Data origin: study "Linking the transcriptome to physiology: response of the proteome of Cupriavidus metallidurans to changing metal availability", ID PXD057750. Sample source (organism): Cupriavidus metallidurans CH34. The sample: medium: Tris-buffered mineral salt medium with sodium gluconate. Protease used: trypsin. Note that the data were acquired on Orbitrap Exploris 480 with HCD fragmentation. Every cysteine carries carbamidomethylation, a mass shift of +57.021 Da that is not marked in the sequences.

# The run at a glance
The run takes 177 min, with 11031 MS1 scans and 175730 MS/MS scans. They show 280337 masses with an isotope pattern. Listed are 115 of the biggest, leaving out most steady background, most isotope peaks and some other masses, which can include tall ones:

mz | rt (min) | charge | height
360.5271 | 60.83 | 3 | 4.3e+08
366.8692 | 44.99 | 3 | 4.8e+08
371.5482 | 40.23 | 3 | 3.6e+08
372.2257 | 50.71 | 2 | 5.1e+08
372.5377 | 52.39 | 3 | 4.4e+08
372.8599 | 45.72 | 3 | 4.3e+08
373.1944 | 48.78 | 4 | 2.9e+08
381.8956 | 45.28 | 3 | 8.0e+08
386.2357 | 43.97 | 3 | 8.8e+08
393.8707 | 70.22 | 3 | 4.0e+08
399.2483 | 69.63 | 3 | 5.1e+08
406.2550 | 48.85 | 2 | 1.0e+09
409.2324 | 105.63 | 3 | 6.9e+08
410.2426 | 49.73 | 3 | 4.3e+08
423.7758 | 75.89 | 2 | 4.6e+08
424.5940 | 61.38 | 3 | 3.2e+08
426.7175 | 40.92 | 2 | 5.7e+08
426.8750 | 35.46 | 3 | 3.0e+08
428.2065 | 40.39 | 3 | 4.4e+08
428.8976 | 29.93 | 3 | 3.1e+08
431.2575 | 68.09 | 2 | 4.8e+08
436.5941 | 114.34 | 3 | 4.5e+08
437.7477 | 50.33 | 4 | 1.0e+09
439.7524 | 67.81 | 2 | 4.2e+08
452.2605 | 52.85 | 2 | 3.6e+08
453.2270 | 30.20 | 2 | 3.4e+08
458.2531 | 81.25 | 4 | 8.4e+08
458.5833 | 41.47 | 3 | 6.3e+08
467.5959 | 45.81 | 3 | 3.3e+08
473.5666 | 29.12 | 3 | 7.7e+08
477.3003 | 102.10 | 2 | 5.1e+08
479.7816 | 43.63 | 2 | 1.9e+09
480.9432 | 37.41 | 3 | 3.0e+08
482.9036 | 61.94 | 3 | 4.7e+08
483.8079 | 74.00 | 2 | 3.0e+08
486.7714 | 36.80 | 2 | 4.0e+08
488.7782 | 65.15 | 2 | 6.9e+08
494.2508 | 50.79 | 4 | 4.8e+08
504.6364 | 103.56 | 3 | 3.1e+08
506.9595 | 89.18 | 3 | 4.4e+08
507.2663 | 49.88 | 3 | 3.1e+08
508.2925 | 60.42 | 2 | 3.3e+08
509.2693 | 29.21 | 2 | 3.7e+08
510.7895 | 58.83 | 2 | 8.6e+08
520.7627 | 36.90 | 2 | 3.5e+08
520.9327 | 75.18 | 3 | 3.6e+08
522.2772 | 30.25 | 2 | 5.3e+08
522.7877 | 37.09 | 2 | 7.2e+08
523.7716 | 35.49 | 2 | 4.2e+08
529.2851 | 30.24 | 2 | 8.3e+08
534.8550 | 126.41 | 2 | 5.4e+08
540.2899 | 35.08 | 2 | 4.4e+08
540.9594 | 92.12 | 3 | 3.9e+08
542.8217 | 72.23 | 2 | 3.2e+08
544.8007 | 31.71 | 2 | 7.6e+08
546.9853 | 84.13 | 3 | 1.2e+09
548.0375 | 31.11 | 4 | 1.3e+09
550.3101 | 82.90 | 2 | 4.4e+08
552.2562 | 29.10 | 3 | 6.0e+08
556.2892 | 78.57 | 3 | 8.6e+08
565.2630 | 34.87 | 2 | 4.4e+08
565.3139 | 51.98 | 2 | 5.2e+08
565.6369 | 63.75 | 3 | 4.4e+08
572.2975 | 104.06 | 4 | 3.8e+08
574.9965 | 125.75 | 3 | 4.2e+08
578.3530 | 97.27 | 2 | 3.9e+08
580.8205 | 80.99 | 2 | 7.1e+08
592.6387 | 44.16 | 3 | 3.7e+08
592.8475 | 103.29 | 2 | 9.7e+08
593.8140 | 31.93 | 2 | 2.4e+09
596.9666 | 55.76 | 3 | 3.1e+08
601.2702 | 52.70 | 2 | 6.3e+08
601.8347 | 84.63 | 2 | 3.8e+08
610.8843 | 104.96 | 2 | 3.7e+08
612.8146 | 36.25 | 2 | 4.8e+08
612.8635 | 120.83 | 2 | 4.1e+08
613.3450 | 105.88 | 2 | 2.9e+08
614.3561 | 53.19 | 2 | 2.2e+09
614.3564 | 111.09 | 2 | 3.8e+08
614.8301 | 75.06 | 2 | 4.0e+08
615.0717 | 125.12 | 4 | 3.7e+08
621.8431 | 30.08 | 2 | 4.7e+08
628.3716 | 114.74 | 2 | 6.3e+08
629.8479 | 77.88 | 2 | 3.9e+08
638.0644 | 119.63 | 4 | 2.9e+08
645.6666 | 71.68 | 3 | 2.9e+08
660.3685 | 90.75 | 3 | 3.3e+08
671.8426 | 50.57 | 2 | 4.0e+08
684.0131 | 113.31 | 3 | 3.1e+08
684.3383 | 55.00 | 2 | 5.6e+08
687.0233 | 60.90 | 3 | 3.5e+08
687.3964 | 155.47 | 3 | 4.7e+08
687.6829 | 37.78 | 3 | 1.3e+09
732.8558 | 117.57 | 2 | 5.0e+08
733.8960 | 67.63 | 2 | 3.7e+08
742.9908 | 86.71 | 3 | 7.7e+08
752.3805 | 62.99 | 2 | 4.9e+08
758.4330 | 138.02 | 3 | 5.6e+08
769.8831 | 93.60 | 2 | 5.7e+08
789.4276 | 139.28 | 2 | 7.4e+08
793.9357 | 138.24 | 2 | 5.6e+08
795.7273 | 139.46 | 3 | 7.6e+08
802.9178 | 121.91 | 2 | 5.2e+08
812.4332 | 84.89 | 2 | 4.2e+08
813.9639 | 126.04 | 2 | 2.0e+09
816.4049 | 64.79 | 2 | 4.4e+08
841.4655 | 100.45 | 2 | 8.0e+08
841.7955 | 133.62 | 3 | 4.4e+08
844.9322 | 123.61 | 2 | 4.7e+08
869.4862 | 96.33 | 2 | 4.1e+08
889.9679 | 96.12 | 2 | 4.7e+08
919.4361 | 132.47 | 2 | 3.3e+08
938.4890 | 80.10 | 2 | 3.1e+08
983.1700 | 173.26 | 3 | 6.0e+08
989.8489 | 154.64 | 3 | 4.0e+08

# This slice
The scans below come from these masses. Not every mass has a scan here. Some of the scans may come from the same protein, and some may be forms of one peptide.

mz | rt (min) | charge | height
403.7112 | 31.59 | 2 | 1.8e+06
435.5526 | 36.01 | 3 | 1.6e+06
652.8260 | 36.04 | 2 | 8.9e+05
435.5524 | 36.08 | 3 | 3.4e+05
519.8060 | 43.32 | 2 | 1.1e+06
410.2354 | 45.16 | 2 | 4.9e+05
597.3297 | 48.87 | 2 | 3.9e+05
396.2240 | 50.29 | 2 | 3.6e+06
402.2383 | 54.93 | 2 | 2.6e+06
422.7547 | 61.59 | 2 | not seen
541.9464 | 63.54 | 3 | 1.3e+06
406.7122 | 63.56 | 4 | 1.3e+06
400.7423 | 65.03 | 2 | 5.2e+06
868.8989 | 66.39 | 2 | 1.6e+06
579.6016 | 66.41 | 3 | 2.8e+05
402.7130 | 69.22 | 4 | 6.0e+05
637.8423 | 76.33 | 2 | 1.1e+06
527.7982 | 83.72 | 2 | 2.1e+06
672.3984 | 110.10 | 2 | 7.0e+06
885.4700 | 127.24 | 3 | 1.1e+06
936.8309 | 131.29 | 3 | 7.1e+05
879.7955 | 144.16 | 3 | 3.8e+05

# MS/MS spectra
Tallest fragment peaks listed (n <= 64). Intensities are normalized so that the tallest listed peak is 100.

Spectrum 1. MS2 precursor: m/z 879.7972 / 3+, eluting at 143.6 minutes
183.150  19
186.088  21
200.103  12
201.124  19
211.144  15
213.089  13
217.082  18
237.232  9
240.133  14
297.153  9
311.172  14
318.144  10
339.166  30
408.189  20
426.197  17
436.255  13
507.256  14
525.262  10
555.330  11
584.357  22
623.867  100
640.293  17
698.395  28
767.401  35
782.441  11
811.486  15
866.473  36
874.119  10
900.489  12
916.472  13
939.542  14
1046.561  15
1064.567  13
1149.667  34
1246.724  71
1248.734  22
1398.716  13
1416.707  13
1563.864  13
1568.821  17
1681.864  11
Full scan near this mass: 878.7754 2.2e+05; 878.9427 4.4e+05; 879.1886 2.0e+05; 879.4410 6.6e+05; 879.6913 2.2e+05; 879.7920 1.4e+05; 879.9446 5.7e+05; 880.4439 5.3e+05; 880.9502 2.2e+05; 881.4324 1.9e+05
Interpreted peaks: [(584.357, "y5"), (698.395, "y6 +N"), (811.486, "y7 +I"), (939.542, "y8 +Q"), (1149.667, "y10 +PL"), (1246.724, "y11 +P"), (623.867, "y11(2+)"), (1563.864, "y14 +PGY"), (782.441, "y14(2+)"), (339.166, "b4"), (426.197, "b5 +S"), (525.262, "b6 +V"), (640.293, "b7 +D"), (408.189, "b5-H2O"), (507.256, "b6-H2O"), (240.133, "a3"), (311.172, "a4"), (874.119, "precursor-NH3(3+)"), (183.150, "int PL-CO"), (200.103, "int AQ"), (211.144, "int PL"), (297.153, "int PAQ"), (318.144, "int PGY"), (436.255, "int PPLQ")]
First choice: [-17.0265]-QVGASVDYLGTPGYPPLQINPAQIR
How sure: highly likely
Protein: 3-phosphoshikimate 1-carboxyvinyltransferase (aroA, Q1LQH1)

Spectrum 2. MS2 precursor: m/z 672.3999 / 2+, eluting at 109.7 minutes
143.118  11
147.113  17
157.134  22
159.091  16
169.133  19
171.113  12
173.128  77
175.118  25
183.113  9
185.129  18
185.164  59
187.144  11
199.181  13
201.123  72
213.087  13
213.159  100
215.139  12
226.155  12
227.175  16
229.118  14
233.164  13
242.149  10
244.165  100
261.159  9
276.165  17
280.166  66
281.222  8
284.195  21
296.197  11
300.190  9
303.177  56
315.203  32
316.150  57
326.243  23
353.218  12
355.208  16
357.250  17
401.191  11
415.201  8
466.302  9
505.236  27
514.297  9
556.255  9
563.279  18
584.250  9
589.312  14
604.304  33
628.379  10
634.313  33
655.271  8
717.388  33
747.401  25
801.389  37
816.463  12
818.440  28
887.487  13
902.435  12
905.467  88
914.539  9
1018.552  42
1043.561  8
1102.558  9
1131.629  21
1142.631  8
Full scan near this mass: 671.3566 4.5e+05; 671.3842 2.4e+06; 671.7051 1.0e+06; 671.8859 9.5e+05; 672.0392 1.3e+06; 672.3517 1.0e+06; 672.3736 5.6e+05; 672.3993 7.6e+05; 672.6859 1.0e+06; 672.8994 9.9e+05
Interpreted peaks: [(175.118, "y1 +R"), (276.165, "y2 +T"), (563.279, "y5 +TGE"), (634.313, "y6 +A"), (747.401, "y7 +L"), (818.440, "y8 +A"), (905.467, "y9 +S"), (1018.552, "y10 +L"), (1131.629, "y11 +L"), (213.159, "b2 +VL"), (326.243, "b3 +L"), (185.164, "a2")]
First choice: VLLLSALATGETR
How sure: almost certain
Protein: 3-phosphoshikimate 1-carboxyvinyltransferase (aroA, Q1LQH1)
Probably co-isolated: LGLVTLQSVSLTPDYAHAK [z=3] - y1 147.113, b2 171.113, b3 284.195, y3 355.208, y5 589.312, y7 801.389, y8 902.435

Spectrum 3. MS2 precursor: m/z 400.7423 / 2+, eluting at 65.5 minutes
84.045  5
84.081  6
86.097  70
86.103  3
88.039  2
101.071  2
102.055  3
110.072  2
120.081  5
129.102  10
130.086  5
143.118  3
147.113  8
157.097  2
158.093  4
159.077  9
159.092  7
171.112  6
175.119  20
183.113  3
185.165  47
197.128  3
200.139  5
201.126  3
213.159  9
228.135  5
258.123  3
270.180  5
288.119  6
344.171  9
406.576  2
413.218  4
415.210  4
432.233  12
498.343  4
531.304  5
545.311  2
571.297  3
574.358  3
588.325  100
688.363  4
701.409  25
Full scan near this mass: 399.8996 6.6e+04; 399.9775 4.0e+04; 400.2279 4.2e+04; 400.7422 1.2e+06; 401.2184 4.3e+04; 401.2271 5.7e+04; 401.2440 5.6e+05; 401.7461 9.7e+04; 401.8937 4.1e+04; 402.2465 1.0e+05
Interpreted peaks: [(175.119, "y1 +R"), (432.233, "y3 +AW"), (531.304, "y4 +V"), (588.325, "y5 +G"), (701.409, "y6 +L"), (213.159, "b2 +VL"), (270.180, "b3 +G"), (158.093, "y1-NH3"), (344.171, "y2-NH3"), (415.210, "y3-NH3"), (571.297, "y5-NH3"), (185.165, "a2"), (129.102, "int GV-CO"), (143.118, "int LG-CO"), (157.097, "int GV"), (171.112, "int LG"), (228.135, "int GVA"), (258.123, "int AW"), (86.097, "immonium L/I"), (159.092, "immonium W")]
First choice: VLGVAWR
How sure: almost certain
Protein: 3-phosphoshikimate 1-carboxyvinyltransferase (aroA, Q1LQH1)

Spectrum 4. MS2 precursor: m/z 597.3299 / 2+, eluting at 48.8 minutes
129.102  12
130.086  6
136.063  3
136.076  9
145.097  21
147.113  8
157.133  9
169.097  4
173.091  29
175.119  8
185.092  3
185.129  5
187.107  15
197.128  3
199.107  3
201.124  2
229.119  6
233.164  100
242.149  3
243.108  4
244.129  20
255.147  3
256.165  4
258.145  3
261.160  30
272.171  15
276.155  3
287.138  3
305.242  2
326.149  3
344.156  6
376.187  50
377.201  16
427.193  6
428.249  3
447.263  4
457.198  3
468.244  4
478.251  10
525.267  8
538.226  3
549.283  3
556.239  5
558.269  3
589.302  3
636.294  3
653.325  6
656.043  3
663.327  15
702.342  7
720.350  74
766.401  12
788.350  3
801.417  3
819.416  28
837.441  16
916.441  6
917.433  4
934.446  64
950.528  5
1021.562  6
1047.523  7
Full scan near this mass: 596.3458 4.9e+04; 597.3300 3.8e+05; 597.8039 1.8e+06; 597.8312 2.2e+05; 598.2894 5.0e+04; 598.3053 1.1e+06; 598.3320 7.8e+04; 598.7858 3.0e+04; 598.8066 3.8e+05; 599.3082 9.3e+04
Interpreted peaks: [(147.113, "y1 +K"), (468.244, "y4 +GTY"), (525.267, "y5 +G"), (653.325, "y6 +Q"), (766.401, "y7 +L"), (837.441, "y8 +A"), (950.528, "y9 +L"), (1021.562, "y10 +A"), (173.091, "b2 +TA"), (244.129, "b3 +A"), (428.249, "b5 +LA"), (129.102, "y1-H2O"), (130.086, "y1-NH3"), (636.294, "y6-NH3"), (145.097, "a2"), (243.108, "int QGG"), (256.165, "int AAL"), (344.156, "int QGGT"), (136.076, "immonium Y")]
First choice: TAALALQGGTYK
How sure: almost certain
Protein: 3-phosphoshikimate 1-carboxyvinyltransferase (aroA, Q1LQH1)

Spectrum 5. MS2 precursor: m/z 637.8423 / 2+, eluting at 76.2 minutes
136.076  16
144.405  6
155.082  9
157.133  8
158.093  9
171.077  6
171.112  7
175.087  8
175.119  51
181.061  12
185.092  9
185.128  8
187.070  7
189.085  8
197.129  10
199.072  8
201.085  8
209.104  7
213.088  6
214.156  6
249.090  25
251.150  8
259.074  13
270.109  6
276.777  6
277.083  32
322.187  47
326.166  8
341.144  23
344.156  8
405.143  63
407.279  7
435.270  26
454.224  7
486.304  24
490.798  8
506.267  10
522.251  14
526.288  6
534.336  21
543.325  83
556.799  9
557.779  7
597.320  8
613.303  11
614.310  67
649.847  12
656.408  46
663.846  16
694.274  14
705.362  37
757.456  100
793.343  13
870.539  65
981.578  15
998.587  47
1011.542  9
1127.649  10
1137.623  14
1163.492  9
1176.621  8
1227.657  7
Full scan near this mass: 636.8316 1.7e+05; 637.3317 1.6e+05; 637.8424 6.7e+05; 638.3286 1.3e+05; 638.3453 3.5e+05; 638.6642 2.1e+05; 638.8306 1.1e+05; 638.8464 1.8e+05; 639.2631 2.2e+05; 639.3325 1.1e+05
Interpreted peaks: [(175.119, "y1 +R"), (486.304, "y4 +PLT"), (543.325, "y5 +G"), (656.408, "y6 +L"), (757.456, "y7 +T"), (870.539, "y8 +L"), (1127.649, "y10 +EQ"), (277.083, "b2 +M[+15.9949]E"), (405.143, "b3 +Q"), (158.093, "y1-NH3"), (981.578, "y9-NH3"), (490.798, "y9-H2O(2+)"), (213.088, "b2-CH4SO"), (259.074, "b2-H2O"), (341.144, "b3-CH4SO"), (249.090, "a2"), (155.082, "int GP"), (171.112, "int LG")]
First choice: M[+15.9949]EQLTLGPLTR
How sure: almost certain
Protein: 3-phosphoshikimate 1-carboxyvinyltransferase (aroA, Q1LQH1)

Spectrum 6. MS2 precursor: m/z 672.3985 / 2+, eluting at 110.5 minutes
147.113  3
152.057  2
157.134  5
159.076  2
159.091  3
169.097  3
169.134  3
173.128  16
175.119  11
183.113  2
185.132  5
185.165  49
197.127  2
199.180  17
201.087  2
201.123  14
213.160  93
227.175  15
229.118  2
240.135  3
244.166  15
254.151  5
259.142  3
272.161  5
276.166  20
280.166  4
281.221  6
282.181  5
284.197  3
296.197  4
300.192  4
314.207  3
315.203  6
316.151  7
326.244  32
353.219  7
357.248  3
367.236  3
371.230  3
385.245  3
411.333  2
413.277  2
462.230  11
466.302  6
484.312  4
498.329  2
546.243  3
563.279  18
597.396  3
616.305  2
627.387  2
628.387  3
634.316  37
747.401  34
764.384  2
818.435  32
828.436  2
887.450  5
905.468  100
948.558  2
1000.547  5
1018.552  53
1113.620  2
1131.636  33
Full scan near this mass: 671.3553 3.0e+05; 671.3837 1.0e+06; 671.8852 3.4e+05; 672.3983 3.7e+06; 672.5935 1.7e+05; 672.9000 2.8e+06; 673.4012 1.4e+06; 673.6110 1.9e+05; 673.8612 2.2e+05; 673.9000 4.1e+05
Same precursor as scan 2. The peaks in common include that scan's y2, y5, y6, y7, y8, y9, y10 and y11.
Interpreted peaks: [(175.119, "y1 +R"), (276.166, "y2 +T"), (462.230, "y4 +GE"), (563.279, "y5 +T"), (634.316, "y6 +A"), (747.401, "y7 +L"), (818.435, "y8 +A"), (905.468, "y9 +S"), (1018.552, "y10 +L"), (1131.636, "y11 +L"), (213.160, "b2 +VL"), (326.244, "b3 +L"), (597.396, "b6 +LSA"), (259.142, "y2-NH3"), (616.305, "y6-H2O"), (887.450, "y9-H2O"), (1000.547, "y10-H2O"), (1113.620, "y11-H2O"), (185.165, "a2"), (159.076, "int SA"), (173.128, "int LS-CO"), (183.113, "int LS-H2O"), (199.180, "int LL-CO"), (201.123, "int LS"), (227.175, "int LL"), (254.151, "int LSA-H2O"), (272.161, "int LSA"), (296.197, "int LLS-H2O"), (314.207, "int LLS"), (385.245, "int LLSA")]
First choice: VLLLSALATGETR
How sure: almost certain
Protein: 3-phosphoshikimate 1-carboxyvinyltransferase (aroA, Q1LQH1)

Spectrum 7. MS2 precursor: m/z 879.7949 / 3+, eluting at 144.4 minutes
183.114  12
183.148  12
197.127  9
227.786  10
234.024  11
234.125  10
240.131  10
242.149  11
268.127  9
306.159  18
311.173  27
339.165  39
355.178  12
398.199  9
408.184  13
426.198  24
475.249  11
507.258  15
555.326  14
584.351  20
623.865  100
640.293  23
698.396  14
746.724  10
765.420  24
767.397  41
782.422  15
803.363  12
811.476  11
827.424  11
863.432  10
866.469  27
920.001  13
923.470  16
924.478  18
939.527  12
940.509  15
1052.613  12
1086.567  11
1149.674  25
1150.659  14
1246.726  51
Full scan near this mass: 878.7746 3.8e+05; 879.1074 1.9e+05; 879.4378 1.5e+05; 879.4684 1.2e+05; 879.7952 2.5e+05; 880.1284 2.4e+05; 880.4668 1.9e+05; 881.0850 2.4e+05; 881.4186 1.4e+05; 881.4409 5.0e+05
The same precursor as scan 1. Shared peaks include that scan's b7, y5, y6, y7, y8, y10, y11 and y11(2+).
Interpreted peaks: [(584.351, "y5"), (698.396, "y6 +N"), (811.476, "y7 +I"), (939.527, "y8 +Q"), (1052.613, "y9 +L"), (1149.674, "y10 +P"), (1246.726, "y11 +P"), (623.865, "y11(2+)"), (782.422, "y14(2+) +PGY"), (268.127, "b3 +[-17.0265]-QVG"), (339.165, "b4 +A"), (426.198, "b5 +S"), (640.293, "b7 +VD"), (803.363, "b8 +Y"), (408.184, "b5-H2O"), (507.258, "b6-H2O"), (183.114, "a2"), (240.131, "a3"), (311.173, "a4"), (398.199, "a5"), (242.149, "int LQ")]
First choice: [-17.0265]-QVGASVDYLGTPGYPPLQINPAQIR
How sure: almost certain
Protein: 3-phosphoshikimate 1-carboxyvinyltransferase (aroA, Q1LQH1)

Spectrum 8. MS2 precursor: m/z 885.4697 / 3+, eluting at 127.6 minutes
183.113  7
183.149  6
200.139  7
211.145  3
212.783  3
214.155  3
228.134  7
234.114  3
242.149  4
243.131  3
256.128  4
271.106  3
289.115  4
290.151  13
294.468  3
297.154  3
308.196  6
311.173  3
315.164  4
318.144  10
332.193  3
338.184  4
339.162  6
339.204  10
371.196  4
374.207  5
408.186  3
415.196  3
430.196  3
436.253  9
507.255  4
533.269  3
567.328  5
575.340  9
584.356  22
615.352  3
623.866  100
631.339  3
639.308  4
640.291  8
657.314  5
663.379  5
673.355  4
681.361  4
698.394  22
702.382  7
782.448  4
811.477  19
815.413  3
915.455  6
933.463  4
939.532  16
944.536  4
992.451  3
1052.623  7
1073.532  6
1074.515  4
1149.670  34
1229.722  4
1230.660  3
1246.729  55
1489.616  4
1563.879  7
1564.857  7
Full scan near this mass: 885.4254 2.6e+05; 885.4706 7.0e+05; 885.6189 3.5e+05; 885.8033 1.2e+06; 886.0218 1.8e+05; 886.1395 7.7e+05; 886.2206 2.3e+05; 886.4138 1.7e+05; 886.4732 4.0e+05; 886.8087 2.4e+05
Relative to scan 1, this peptide measures about 17.02 Da heavier. Shared peaks include that scan's y6, y7, y8, y10, y11, y11(2+), y14 and y14(2+). Shifted by that mass: that scan's b7 to 657.314.
Interpreted peaks: [(584.356, "y5"), (698.394, "y6 +N"), (811.477, "y7 +I"), (939.532, "y8 +Q"), (1052.623, "y9 +L"), (1149.670, "y10 +P"), (575.340, "y10(2+)"), (1246.729, "y11 +P"), (623.866, "y11(2+)"), (1563.879, "y14 +PGY"), (782.448, "y14(2+)"), (228.134, "b2 +QV"), (657.314, "b7"), (933.463, "b9 +YL"), (567.328, "y5-NH3"), (681.361, "y6-NH3"), (615.352, "y11-NH3(2+)"), (338.184, "b4-H2O"), (339.162, "b4-NH3"), (639.308, "b7-H2O"), (640.291, "b7-NH3"), (915.455, "b9-H2O"), (1073.532, "b11-H2O"), (1074.515, "b11-NH3"), (200.139, "a2"), (183.149, "int PL-CO"), (211.145, "int PL"), (214.155, "int LQ-CO"), (242.149, "int LQ"), (256.128, "int GTP"), (297.154, "int PAQ"), (308.196, "int PPL"), (315.164, "int VGAS"), (318.144, "int PGY"), (339.204, "int PLQ"), (415.196, "int PGYP"), (436.253, "int PPLQ"), (663.379, "int PPLQIN")]
First choice: QVGASVDYLGTPGYPPLQINPAQIR
How sure: highly likely
Protein: 3-phosphoshikimate 1-carboxyvinyltransferase (aroA, Q1LQH1)

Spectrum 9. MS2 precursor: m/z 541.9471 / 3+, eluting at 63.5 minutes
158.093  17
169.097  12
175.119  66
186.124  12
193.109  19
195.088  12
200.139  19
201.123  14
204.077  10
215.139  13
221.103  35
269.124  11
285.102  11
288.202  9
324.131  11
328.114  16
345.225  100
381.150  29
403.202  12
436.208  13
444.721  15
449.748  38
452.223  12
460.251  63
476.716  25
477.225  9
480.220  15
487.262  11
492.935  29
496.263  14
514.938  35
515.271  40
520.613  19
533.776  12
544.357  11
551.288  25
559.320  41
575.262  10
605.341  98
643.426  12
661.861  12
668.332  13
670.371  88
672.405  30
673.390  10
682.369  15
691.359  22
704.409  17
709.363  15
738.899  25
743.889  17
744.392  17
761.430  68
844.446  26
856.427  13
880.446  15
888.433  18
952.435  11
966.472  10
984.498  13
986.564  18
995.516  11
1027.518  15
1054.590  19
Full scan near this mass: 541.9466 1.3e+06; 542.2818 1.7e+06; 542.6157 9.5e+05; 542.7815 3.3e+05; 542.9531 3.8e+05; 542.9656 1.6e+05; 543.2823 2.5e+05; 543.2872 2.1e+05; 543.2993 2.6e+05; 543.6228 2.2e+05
Interpreted peaks: [(175.119, "y1 +R"), (288.202, "y2 +L"), (345.225, "y3 +G"), (460.251, "y4 +D"), (559.320, "y5 +V"), (672.405, "y6 +L"), (844.446, "y8 +GD"), (1054.590, "y10 +PI"), (670.371, "y12(2+) +ER"), (738.899, "y13(2+) +H"), (492.935, "y13(3+)"), (285.102, "b2 +M[+15.9949]H"), (952.435, "b8"), (476.716, "b8(2+)"), (158.093, "y1-NH3"), (661.861, "y12-NH3(2+)"), (221.103, "b2-CH4SO"), (888.433, "b8-CH4SO"), (520.613, "precursor-CH4SO(3+)")]
First choice: M[+15.9949]HERPIGDLVDGLR
How sure: almost certain
Protein: 3-phosphoshikimate 1-carboxyvinyltransferase (aroA, Q1LQH1)

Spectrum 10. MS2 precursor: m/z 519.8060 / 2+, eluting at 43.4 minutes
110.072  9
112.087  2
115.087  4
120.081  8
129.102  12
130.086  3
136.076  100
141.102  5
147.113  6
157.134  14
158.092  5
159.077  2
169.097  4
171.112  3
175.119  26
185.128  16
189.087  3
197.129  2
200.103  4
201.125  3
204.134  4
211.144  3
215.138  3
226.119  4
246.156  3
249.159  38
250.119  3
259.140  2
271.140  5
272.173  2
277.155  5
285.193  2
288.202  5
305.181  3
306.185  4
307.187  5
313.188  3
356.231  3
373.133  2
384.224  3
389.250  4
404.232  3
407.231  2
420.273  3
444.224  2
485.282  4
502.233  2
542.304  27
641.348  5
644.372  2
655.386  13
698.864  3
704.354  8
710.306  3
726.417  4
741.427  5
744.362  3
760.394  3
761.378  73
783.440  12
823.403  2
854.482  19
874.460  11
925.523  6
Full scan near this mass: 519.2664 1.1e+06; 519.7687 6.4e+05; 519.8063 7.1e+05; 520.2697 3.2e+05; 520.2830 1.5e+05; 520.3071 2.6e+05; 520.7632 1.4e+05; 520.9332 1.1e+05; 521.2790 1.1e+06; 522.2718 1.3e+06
Interpreted peaks: [(175.119, "y1 +R"), (485.282, "y5"), (542.304, "y6 +G"), (655.386, "y7 +I"), (726.417, "y8 +A"), (783.440, "y9 +G"), (854.482, "y10 +A"), (925.523, "y11 +A"), (185.128, "b2 +LA"), (313.188, "b4 +AG"), (384.224, "b5 +A"), (158.092, "y1-NH3"), (157.134, "a2"), (285.193, "a4"), (356.231, "a5"), (200.103, "int AAG"), (271.140, "int AAGA"), (112.087, "immonium R-NH3")]
First choice: LAAGAIGGGPVR
How sure: almost certain
Protein: 3-phosphoshikimate 1-carboxyvinyltransferase (aroA, Q1LQH1)

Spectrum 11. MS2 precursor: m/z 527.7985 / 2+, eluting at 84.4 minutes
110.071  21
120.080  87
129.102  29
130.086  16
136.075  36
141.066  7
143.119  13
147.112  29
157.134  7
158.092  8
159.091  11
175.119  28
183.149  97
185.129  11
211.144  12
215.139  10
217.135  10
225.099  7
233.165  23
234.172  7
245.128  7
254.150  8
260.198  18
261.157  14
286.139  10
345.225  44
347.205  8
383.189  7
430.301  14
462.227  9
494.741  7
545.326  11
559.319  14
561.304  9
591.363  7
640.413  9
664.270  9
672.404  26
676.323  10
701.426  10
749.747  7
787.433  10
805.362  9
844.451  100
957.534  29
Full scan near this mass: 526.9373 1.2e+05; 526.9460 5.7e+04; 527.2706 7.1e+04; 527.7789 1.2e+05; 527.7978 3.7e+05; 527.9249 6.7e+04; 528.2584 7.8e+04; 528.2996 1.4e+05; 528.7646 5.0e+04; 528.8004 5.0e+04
Against scan 9, this peptide measures about 569.24 Da lighter. Recurring here: scan 9's y1, y3, y5, y6 and y8. Moved by the same mass: scan 9's b8 to 383.189 (b4 here).
Interpreted peaks: [(175.119, "y1 +R"), (345.225, "y3 +GL"), (559.319, "y5 +VD"), (672.404, "y6 +L"), (787.433, "y7 +D"), (844.451, "y8 +G"), (957.534, "y9 +I"), (211.144, "b2 +PI"), (383.189, "b4 +GD"), (158.092, "y1-NH3"), (183.149, "a2"), (286.139, "int IGD")]
First choice: PIGDLVDGLR
How sure: almost certain
Protein: 3-phosphoshikimate 1-carboxyvinyltransferase (aroA, Q1LQH1)

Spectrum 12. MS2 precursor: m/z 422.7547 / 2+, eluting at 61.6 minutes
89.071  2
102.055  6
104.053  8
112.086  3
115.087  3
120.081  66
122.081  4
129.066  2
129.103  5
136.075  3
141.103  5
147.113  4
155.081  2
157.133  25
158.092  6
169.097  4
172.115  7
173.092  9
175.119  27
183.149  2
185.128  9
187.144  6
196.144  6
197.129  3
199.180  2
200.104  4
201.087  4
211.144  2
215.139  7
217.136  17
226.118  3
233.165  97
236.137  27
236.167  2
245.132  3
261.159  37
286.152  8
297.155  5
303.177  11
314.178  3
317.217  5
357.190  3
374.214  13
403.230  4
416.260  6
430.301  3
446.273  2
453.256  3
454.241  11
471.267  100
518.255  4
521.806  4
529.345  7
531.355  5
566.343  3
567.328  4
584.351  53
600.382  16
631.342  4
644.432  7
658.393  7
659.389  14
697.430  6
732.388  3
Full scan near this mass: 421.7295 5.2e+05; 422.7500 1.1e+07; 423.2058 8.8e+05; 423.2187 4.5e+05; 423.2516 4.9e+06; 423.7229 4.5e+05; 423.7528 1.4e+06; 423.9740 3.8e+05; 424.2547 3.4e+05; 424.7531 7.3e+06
Interpreted peaks: [(175.119, "y1 +R"), (303.177, "y3 +GA"), (374.214, "y4 +A"), (471.267, "y5 +P"), (236.137, "y5(2+)"), (584.351, "y6 +L"), (697.430, "y7 +I"), (261.159, "b2 +FI"), (158.092, "y1-NH3"), (286.152, "y3-NH3"), (357.190, "y4-NH3"), (454.241, "y5-NH3"), (567.328, "y6-NH3"), (233.165, "a2"), (129.066, "int AG"), (141.103, "int PA-CO"), (169.097, "int PA"), (183.149, "int LP-CO"), (200.104, "int AGA"), (211.144, "int LP"), (226.118, "int PAG"), (297.155, "int PAGA"), (112.086, "immonium R-NH3"), (120.081, "immonium F")]
First choice: FILPAGAR
How sure: highly likely
Protein: 3-phosphoshikimate 1-carboxyvinyltransferase (aroA, Q1LQH1)

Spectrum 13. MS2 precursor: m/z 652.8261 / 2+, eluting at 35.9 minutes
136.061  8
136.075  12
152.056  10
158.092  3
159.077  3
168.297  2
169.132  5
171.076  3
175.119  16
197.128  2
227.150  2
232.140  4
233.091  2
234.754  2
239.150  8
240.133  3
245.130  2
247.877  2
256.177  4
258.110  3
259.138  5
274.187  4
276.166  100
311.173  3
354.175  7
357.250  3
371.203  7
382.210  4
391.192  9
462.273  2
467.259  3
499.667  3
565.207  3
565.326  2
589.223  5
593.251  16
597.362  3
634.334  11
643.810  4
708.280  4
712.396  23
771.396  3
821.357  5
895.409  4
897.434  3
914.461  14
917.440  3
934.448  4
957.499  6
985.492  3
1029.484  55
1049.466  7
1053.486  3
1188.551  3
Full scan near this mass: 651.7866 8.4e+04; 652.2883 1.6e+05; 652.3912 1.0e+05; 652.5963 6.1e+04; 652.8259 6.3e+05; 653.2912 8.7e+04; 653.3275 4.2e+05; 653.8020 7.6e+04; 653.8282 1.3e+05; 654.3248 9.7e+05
Interpreted peaks: [(175.119, "y1 +R"), (276.166, "y2 +T"), (391.192, "y3 +D"), (593.251, "y5 +SD"), (708.280, "y6 +D"), (821.357, "y7 +L"), (934.448, "y8 +L"), (1049.466, "y9 +D"), (256.177, "b2 +VR"), (371.203, "b3 +D"), (712.396, "b6 +LLD"), (914.461, "b8 +SD"), (1029.484, "b9 +D"), (158.092, "y1-NH3"), (259.138, "y2-NH3"), (1188.551, "y10-NH3"), (239.150, "b2-NH3"), (354.175, "b3-NH3"), (467.259, "b4-NH3"), (897.434, "b8-NH3")]
First choice: VRDLLDSDDTR
How sure: almost certain
Protein: 3-phosphoshikimate 1-carboxyvinyltransferase (aroA, Q1LQH1)

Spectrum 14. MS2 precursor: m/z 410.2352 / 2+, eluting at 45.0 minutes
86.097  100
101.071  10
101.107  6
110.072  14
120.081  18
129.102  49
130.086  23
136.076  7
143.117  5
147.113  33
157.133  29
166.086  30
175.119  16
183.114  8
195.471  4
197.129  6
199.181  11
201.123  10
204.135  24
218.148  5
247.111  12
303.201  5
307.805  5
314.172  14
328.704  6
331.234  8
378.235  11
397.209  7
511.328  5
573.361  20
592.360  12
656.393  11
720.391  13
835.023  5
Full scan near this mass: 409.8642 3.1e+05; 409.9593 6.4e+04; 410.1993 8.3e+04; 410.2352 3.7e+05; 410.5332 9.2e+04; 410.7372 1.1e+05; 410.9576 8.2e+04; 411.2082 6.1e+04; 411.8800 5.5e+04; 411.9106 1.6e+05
Interpreted peaks: [(147.113, "y1 +K"), (331.234, "y3 +AL"), (573.361, "y5 +LE"), (720.391, "y6 +M[+15.9949]"), (247.111, "b2 +VM[+15.9949]"), (129.102, "y1-H2O"), (130.086, "y1-NH3"), (656.393, "y6-CH4SO"), (183.114, "b2-CH4SO"), (378.235, "precursor-CH4SO(2+)"), (314.172, "int LEA"), (86.097, "immonium L/I"), (101.107, "immonium K")]
First choice: VM[+15.9949]LEALK
How sure: highly likely
Protein: 3-phosphoshikimate 1-carboxyvinyltransferase (aroA, Q1LQH1)

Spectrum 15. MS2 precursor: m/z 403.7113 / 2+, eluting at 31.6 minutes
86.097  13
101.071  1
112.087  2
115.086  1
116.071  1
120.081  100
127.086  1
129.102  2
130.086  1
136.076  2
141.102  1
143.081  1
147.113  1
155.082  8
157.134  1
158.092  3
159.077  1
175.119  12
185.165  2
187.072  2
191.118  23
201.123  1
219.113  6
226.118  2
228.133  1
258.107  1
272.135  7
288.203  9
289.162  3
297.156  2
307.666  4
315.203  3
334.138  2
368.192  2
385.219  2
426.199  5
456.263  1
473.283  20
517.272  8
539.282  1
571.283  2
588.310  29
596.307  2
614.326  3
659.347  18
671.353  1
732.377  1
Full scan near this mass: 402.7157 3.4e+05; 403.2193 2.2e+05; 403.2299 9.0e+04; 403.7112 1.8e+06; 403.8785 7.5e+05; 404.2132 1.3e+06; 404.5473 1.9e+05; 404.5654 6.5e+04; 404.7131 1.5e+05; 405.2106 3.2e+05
Interpreted peaks: [(175.119, "y1 +R"), (289.162, "y2 +N"), (473.283, "y4 +AL"), (588.310, "y5 +D"), (659.347, "y6 +A"), (219.113, "b2 +FA"), (334.138, "b3 +D"), (158.092, "y1-NH3"), (272.135, "y2-NH3"), (385.219, "y3-NH3"), (571.283, "y5-NH3"), (191.118, "a2"), (159.077, "int AD-CO"), (187.072, "int AD"), (228.133, "int LN"), (258.107, "int ADA"), (86.097, "immonium L/I"), (112.087, "immonium R-NH3"), (120.081, "immonium F")]
First choice: FADALNR
How sure: almost certain
Protein: 3-phosphoshikimate 1-carboxyvinyltransferase (aroA, Q1LQH1)

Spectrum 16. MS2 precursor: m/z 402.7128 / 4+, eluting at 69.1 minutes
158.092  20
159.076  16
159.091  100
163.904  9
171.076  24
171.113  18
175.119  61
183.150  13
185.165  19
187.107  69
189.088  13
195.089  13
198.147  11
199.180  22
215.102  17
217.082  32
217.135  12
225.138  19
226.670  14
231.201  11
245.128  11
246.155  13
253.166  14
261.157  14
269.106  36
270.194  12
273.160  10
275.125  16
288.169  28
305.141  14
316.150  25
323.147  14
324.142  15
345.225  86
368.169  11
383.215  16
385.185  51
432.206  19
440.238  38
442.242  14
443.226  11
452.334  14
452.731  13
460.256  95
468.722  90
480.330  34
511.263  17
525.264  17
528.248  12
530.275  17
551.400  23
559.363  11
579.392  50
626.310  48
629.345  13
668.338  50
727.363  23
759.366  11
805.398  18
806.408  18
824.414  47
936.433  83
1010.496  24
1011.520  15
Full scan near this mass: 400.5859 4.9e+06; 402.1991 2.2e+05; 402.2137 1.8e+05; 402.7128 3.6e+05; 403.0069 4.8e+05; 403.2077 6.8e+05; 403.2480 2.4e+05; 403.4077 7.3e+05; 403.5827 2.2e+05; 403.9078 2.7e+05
Compared with scan 9, the neutral mass is about 16.00 Da lighter. Shared peaks include scan 9's y1, y3 and y4. Shifted by that mass, divided by the ion's charge: that scan's b2 to 269.106, b8 to 936.433, b8(2+) to 468.722.
Interpreted peaks: [(175.119, "y1 +R"), (345.225, "y3 +GL"), (460.256, "y4 +D"), (269.106, "b2 +MH"), (936.433, "b8"), (468.722, "b8(2+)"), (525.264, "b9(2+) +L"), (158.092, "y1-NH3"), (270.194, "y2-H2O"), (442.242, "y4-H2O"), (443.226, "y4-NH3")]
First choice: MHERPIGDLVDGLR
How sure: highly likely
Protein: 3-phosphoshikimate 1-carboxyvinyltransferase (aroA, Q1LQH1)

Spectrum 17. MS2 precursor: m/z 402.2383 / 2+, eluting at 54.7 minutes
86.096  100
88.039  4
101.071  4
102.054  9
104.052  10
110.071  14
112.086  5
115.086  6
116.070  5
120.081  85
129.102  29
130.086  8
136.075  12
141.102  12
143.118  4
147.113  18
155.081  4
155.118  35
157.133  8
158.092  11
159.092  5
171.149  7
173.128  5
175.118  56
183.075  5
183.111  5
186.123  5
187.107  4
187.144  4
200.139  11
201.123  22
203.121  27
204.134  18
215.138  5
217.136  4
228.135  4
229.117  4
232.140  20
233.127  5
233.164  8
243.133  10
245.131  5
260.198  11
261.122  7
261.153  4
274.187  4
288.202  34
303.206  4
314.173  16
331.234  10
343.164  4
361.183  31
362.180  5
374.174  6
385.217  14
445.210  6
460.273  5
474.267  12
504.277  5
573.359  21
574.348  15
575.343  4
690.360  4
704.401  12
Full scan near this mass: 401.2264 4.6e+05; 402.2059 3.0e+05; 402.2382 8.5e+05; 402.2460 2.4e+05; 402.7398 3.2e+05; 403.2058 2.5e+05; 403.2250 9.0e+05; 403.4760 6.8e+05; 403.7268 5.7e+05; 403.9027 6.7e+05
Compared with scan 14, the neutral mass is about 15.99 Da lighter. The peaks in common include that scan's y1, y3 and y5. Shifted by that mass: scan 14's y6 to 704.401.
Interpreted peaks: [(147.113, "y1 +K"), (260.198, "y2 +L"), (331.234, "y3 +A"), (460.273, "y4 +E"), (573.359, "y5 +L"), (704.401, "y6 +M"), (129.102, "y1-H2O"), (130.086, "y1-NH3"), (203.121, "a2"), (314.173, "int LEA"), (374.174, "int MLE"), (445.210, "int MLEA"), (86.096, "immonium L/I"), (102.054, "immonium E"), (104.052, "immonium M")]
First choice: VMLEALK
How sure: almost certain
Protein: 3-phosphoshikimate 1-carboxyvinyltransferase (aroA, Q1LQH1)

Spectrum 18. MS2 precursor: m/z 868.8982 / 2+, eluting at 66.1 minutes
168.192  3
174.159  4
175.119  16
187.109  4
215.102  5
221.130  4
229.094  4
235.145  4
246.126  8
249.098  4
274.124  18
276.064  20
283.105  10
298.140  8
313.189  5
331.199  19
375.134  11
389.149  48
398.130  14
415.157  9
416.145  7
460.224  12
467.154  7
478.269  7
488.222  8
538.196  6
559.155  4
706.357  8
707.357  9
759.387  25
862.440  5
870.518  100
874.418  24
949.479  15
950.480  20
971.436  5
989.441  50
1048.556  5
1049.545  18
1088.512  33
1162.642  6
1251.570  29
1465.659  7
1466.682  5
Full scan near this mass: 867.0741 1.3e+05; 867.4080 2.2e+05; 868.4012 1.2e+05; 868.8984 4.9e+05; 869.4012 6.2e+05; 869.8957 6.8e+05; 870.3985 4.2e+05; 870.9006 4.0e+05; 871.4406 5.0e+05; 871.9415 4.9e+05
Interpreted peaks: [(331.199, "y3 +PSK"), (478.269, "y4 +F"), (706.357, "y7 +GGN"), (862.440, "y9 +GV"), (949.479, "y10 +S"), (1048.556, "y11 +V"), (416.145, "b4"), (313.189, "y3-H2O"), (283.105, "b3-H2O"), (398.130, "b4-H2O"), (559.155, "b5-NH3")]
First choice: EGNDCIVSGVGGNFPSK
How sure: highly likely
Protein: 3-phosphoshikimate 1-carboxyvinyltransferase (aroA, Q1LQH1)

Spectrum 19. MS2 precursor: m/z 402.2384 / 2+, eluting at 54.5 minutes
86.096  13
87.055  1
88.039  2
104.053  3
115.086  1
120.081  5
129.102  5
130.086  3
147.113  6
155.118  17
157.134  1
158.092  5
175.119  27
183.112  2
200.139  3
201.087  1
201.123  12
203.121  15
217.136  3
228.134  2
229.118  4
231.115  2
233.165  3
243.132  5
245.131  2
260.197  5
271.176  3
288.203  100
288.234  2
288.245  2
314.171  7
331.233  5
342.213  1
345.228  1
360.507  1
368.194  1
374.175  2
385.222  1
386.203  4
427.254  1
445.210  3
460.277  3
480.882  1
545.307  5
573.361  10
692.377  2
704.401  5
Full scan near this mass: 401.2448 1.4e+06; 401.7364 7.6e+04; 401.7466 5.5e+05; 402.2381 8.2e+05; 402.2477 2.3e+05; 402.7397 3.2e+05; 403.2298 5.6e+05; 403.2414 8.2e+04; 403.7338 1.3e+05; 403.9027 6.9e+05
Same precursor as scan 17 and at about the same time. Shared peaks include scan 17's y1, y2, y3, y4, y5 and y6.
Interpreted peaks: [(147.113, "y1 +K"), (260.197, "y2 +L"), (331.233, "y3 +A"), (460.277, "y4 +E"), (573.361, "y5 +L"), (704.401, "y6 +M"), (231.115, "b2 +VM"), (129.102, "y1-H2O"), (130.086, "y1-NH3"), (203.121, "a2"), (314.171, "int LEA"), (374.175, "int MLE"), (427.254, "int LEAL"), (445.210, "int MLEA"), (86.096, "immonium L/I"), (104.053, "immonium M")]
First choice: VMLEALK
How sure: almost certain
Protein: 3-phosphoshikimate 1-carboxyvinyltransferase (aroA, Q1LQH1)

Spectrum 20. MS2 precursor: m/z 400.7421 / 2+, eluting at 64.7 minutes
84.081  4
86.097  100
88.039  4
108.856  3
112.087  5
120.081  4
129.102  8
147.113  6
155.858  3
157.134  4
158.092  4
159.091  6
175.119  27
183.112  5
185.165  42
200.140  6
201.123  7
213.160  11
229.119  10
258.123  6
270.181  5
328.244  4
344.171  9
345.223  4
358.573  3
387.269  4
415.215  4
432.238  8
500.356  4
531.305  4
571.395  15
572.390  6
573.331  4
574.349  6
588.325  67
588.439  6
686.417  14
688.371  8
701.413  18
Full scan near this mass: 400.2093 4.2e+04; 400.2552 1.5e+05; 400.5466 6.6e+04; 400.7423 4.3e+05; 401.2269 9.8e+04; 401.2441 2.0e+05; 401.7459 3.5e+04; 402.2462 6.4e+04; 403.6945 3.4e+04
Same precursor as scan 3. The peaks in common include scan 3's b2, b3, y1, y3, y4, y5 and y6.
Interpreted peaks: [(175.119, "y1 +R"), (432.238, "y3 +AW"), (531.305, "y4 +V"), (588.325, "y5 +G"), (701.413, "y6 +L"), (213.160, "b2 +VL"), (270.181, "b3 +G"), (158.092, "y1-NH3"), (344.171, "y2-NH3"), (415.215, "y3-NH3"), (185.165, "a2"), (258.123, "int AW"), (86.097, "immonium L/I"), (112.087, "immonium R-NH3"), (159.091, "immonium W")]
First choice: VLGVAWR
How sure: almost certain
Protein: 3-phosphoshikimate 1-carboxyvinyltransferase (aroA, Q1LQH1)

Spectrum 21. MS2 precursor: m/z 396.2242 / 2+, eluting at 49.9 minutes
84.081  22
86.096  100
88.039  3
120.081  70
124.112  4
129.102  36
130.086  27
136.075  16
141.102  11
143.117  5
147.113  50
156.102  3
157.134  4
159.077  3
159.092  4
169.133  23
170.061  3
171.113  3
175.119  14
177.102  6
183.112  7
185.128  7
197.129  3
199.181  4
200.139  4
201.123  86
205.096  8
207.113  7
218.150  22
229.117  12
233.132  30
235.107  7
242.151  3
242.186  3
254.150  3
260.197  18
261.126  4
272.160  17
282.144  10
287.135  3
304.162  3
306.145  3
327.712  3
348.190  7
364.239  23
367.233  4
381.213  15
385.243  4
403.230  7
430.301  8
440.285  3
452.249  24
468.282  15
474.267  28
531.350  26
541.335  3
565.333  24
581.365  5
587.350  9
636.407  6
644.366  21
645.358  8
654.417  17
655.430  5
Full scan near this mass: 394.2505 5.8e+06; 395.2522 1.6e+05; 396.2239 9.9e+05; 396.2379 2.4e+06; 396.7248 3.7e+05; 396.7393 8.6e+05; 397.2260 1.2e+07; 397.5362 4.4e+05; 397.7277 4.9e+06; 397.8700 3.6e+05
Interpreted peaks: [(175.119, "y1 +R"), (304.162, "y2 +E"), (403.230, "y3 +V"), (474.267, "y4 +A"), (587.350, "y5 +I"), (644.366, "y6 +G"), (205.096, "b2 +FG"), (287.135, "y2-NH3"), (177.102, "a2"), (242.151, "int GIA"), (86.096, "immonium L/I"), (120.081, "immonium F")]
First choice: FGIAVER
How sure: almost certain
Protein: 3-phosphoshikimate 1-carboxyvinyltransferase (aroA, Q1LQH1)

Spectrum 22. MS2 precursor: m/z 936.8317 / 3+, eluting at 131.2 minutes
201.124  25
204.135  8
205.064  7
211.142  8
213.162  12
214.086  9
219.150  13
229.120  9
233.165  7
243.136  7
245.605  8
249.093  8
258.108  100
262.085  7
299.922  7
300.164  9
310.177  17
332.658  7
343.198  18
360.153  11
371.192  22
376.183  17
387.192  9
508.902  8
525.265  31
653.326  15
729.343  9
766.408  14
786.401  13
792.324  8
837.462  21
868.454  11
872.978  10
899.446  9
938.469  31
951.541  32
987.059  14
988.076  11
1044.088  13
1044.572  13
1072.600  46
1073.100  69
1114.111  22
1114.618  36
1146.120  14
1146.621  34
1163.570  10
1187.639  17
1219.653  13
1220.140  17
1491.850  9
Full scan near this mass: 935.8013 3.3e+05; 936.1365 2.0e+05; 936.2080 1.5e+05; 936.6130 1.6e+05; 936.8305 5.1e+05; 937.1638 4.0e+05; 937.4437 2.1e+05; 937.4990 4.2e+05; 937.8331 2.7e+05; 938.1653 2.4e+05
Relative to scan 4, the neutral mass is about 1614.83 Da heavier. Recurring here: scan 4's y5, y6 and y7.
Interpreted peaks: [(310.177, "y2 +YK"), (525.265, "y5 +GGT"), (653.326, "y6 +Q"), (766.408, "y7 +L"), (837.462, "y8 +A"), (951.541, "y19(2+)"), (987.059, "y20(2+) +A"), (1044.088, "y21(2+) +N"), (1072.600, "y22(2+) +G"), (1146.120, "y23(2+) +M[+15.9949]"), (1219.653, "y24(2+) +F"), (258.108, "b3 +AAD"), (371.192, "b4 +L"), (1114.111, "y23-CH4SO(2+)"), (343.198, "a4"), (1073.100, "y22(2+)+i"), (1114.618, "y23-CH4SO(2+)+i"), (1146.621, "y23(2+)+i")]
First choice: AADLFM[+15.9949]GNAGTAIRPLTAALALQGGTYK
How sure: highly likely
Protein: 3-phosphoshikimate 1-carboxyvinyltransferase (aroA, Q1LQH1)

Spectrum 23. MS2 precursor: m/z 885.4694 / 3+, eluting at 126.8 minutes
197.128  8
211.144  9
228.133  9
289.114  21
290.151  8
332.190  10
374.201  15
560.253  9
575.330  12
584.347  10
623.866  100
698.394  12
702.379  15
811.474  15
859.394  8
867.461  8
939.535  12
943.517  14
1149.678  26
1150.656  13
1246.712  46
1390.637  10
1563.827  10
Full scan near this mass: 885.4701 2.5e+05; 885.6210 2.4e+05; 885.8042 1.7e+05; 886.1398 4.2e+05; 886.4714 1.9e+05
Same precursor as scan 8. Shared peaks include scan 8's y5, y6, y7, y8, y10, y10(2+), y11 and y11(2+).
Interpreted peaks: [(584.347, "y5"), (698.394, "y6 +N"), (811.474, "y7 +I"), (939.535, "y8 +Q"), (1149.678, "y10 +PL"), (575.330, "y10(2+)"), (1246.712, "y11 +P"), (623.866, "y11(2+)"), (228.133, "b2 +QV"), (1390.637, "b14-H2O"), (211.144, "int PL")]
First choice: QVGASVDYLGTPGYPPLQINPAQIR
How sure: highly likely
Protein: 3-phosphoshikimate 1-carboxyvinyltransferase (aroA, Q1LQH1)

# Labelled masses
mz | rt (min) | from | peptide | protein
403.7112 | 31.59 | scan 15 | FADALNR | aroA
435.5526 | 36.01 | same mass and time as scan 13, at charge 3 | VRDLLDSDDTR | aroA
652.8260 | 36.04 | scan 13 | VRDLLDSDDTR | aroA
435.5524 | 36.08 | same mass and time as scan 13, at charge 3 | VRDLLDSDDTR | aroA
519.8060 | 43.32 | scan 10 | LAAGAIGGGPVR | aroA
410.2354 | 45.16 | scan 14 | VM[+15.9949]LEALK | aroA
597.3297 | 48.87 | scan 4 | TAALALQGGTYK | aroA
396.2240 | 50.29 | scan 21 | FGIAVER | aroA
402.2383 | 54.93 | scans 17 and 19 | VMLEALK | aroA
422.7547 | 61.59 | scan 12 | FILPAGAR | aroA
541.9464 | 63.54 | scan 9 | M[+15.9949]HERPIGDLVDGLR | aroA
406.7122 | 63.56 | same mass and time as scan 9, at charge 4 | M[+15.9949]HERPIGDLVDGLR | aroA
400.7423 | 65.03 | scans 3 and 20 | VLGVAWR | aroA
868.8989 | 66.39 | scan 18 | EGNDCIVSGVGGNFPSK | aroA
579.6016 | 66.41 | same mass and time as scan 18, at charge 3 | EGNDCIVSGVGGNFPSK | aroA
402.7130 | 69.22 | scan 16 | MHERPIGDLVDGLR | aroA
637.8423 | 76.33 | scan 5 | M[+15.9949]EQLTLGPLTR | aroA
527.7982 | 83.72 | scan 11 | PIGDLVDGLR | aroA
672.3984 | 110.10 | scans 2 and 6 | VLLLSALATGETR | aroA
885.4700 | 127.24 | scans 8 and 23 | QVGASVDYLGTPGYPPLQINPAQIR | aroA
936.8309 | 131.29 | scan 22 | AADLFM[+15.9949]GNAGTAIRPLTAALALQGGTYK | aroA
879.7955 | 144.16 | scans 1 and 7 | [-17.0265]-QVGASVDYLGTPGYPPLQINPAQIR | aroA

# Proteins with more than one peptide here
- Scans 1, 2, 3, 4, 5, 6, 7, 8, 9, 10, 11, 12, 13, 14, 15, 16, 17, 18, 19, 20, 21, 22 and 23: 15 peptides of 3-phosphoshikimate 1-carboxyvinyltransferase (aroA, Q1LQH1). These scans cover residues 16-26, 43-80, 82-126, 133-171, 228-234, 240-247, 267-278 and 293-299 of its 452 residues.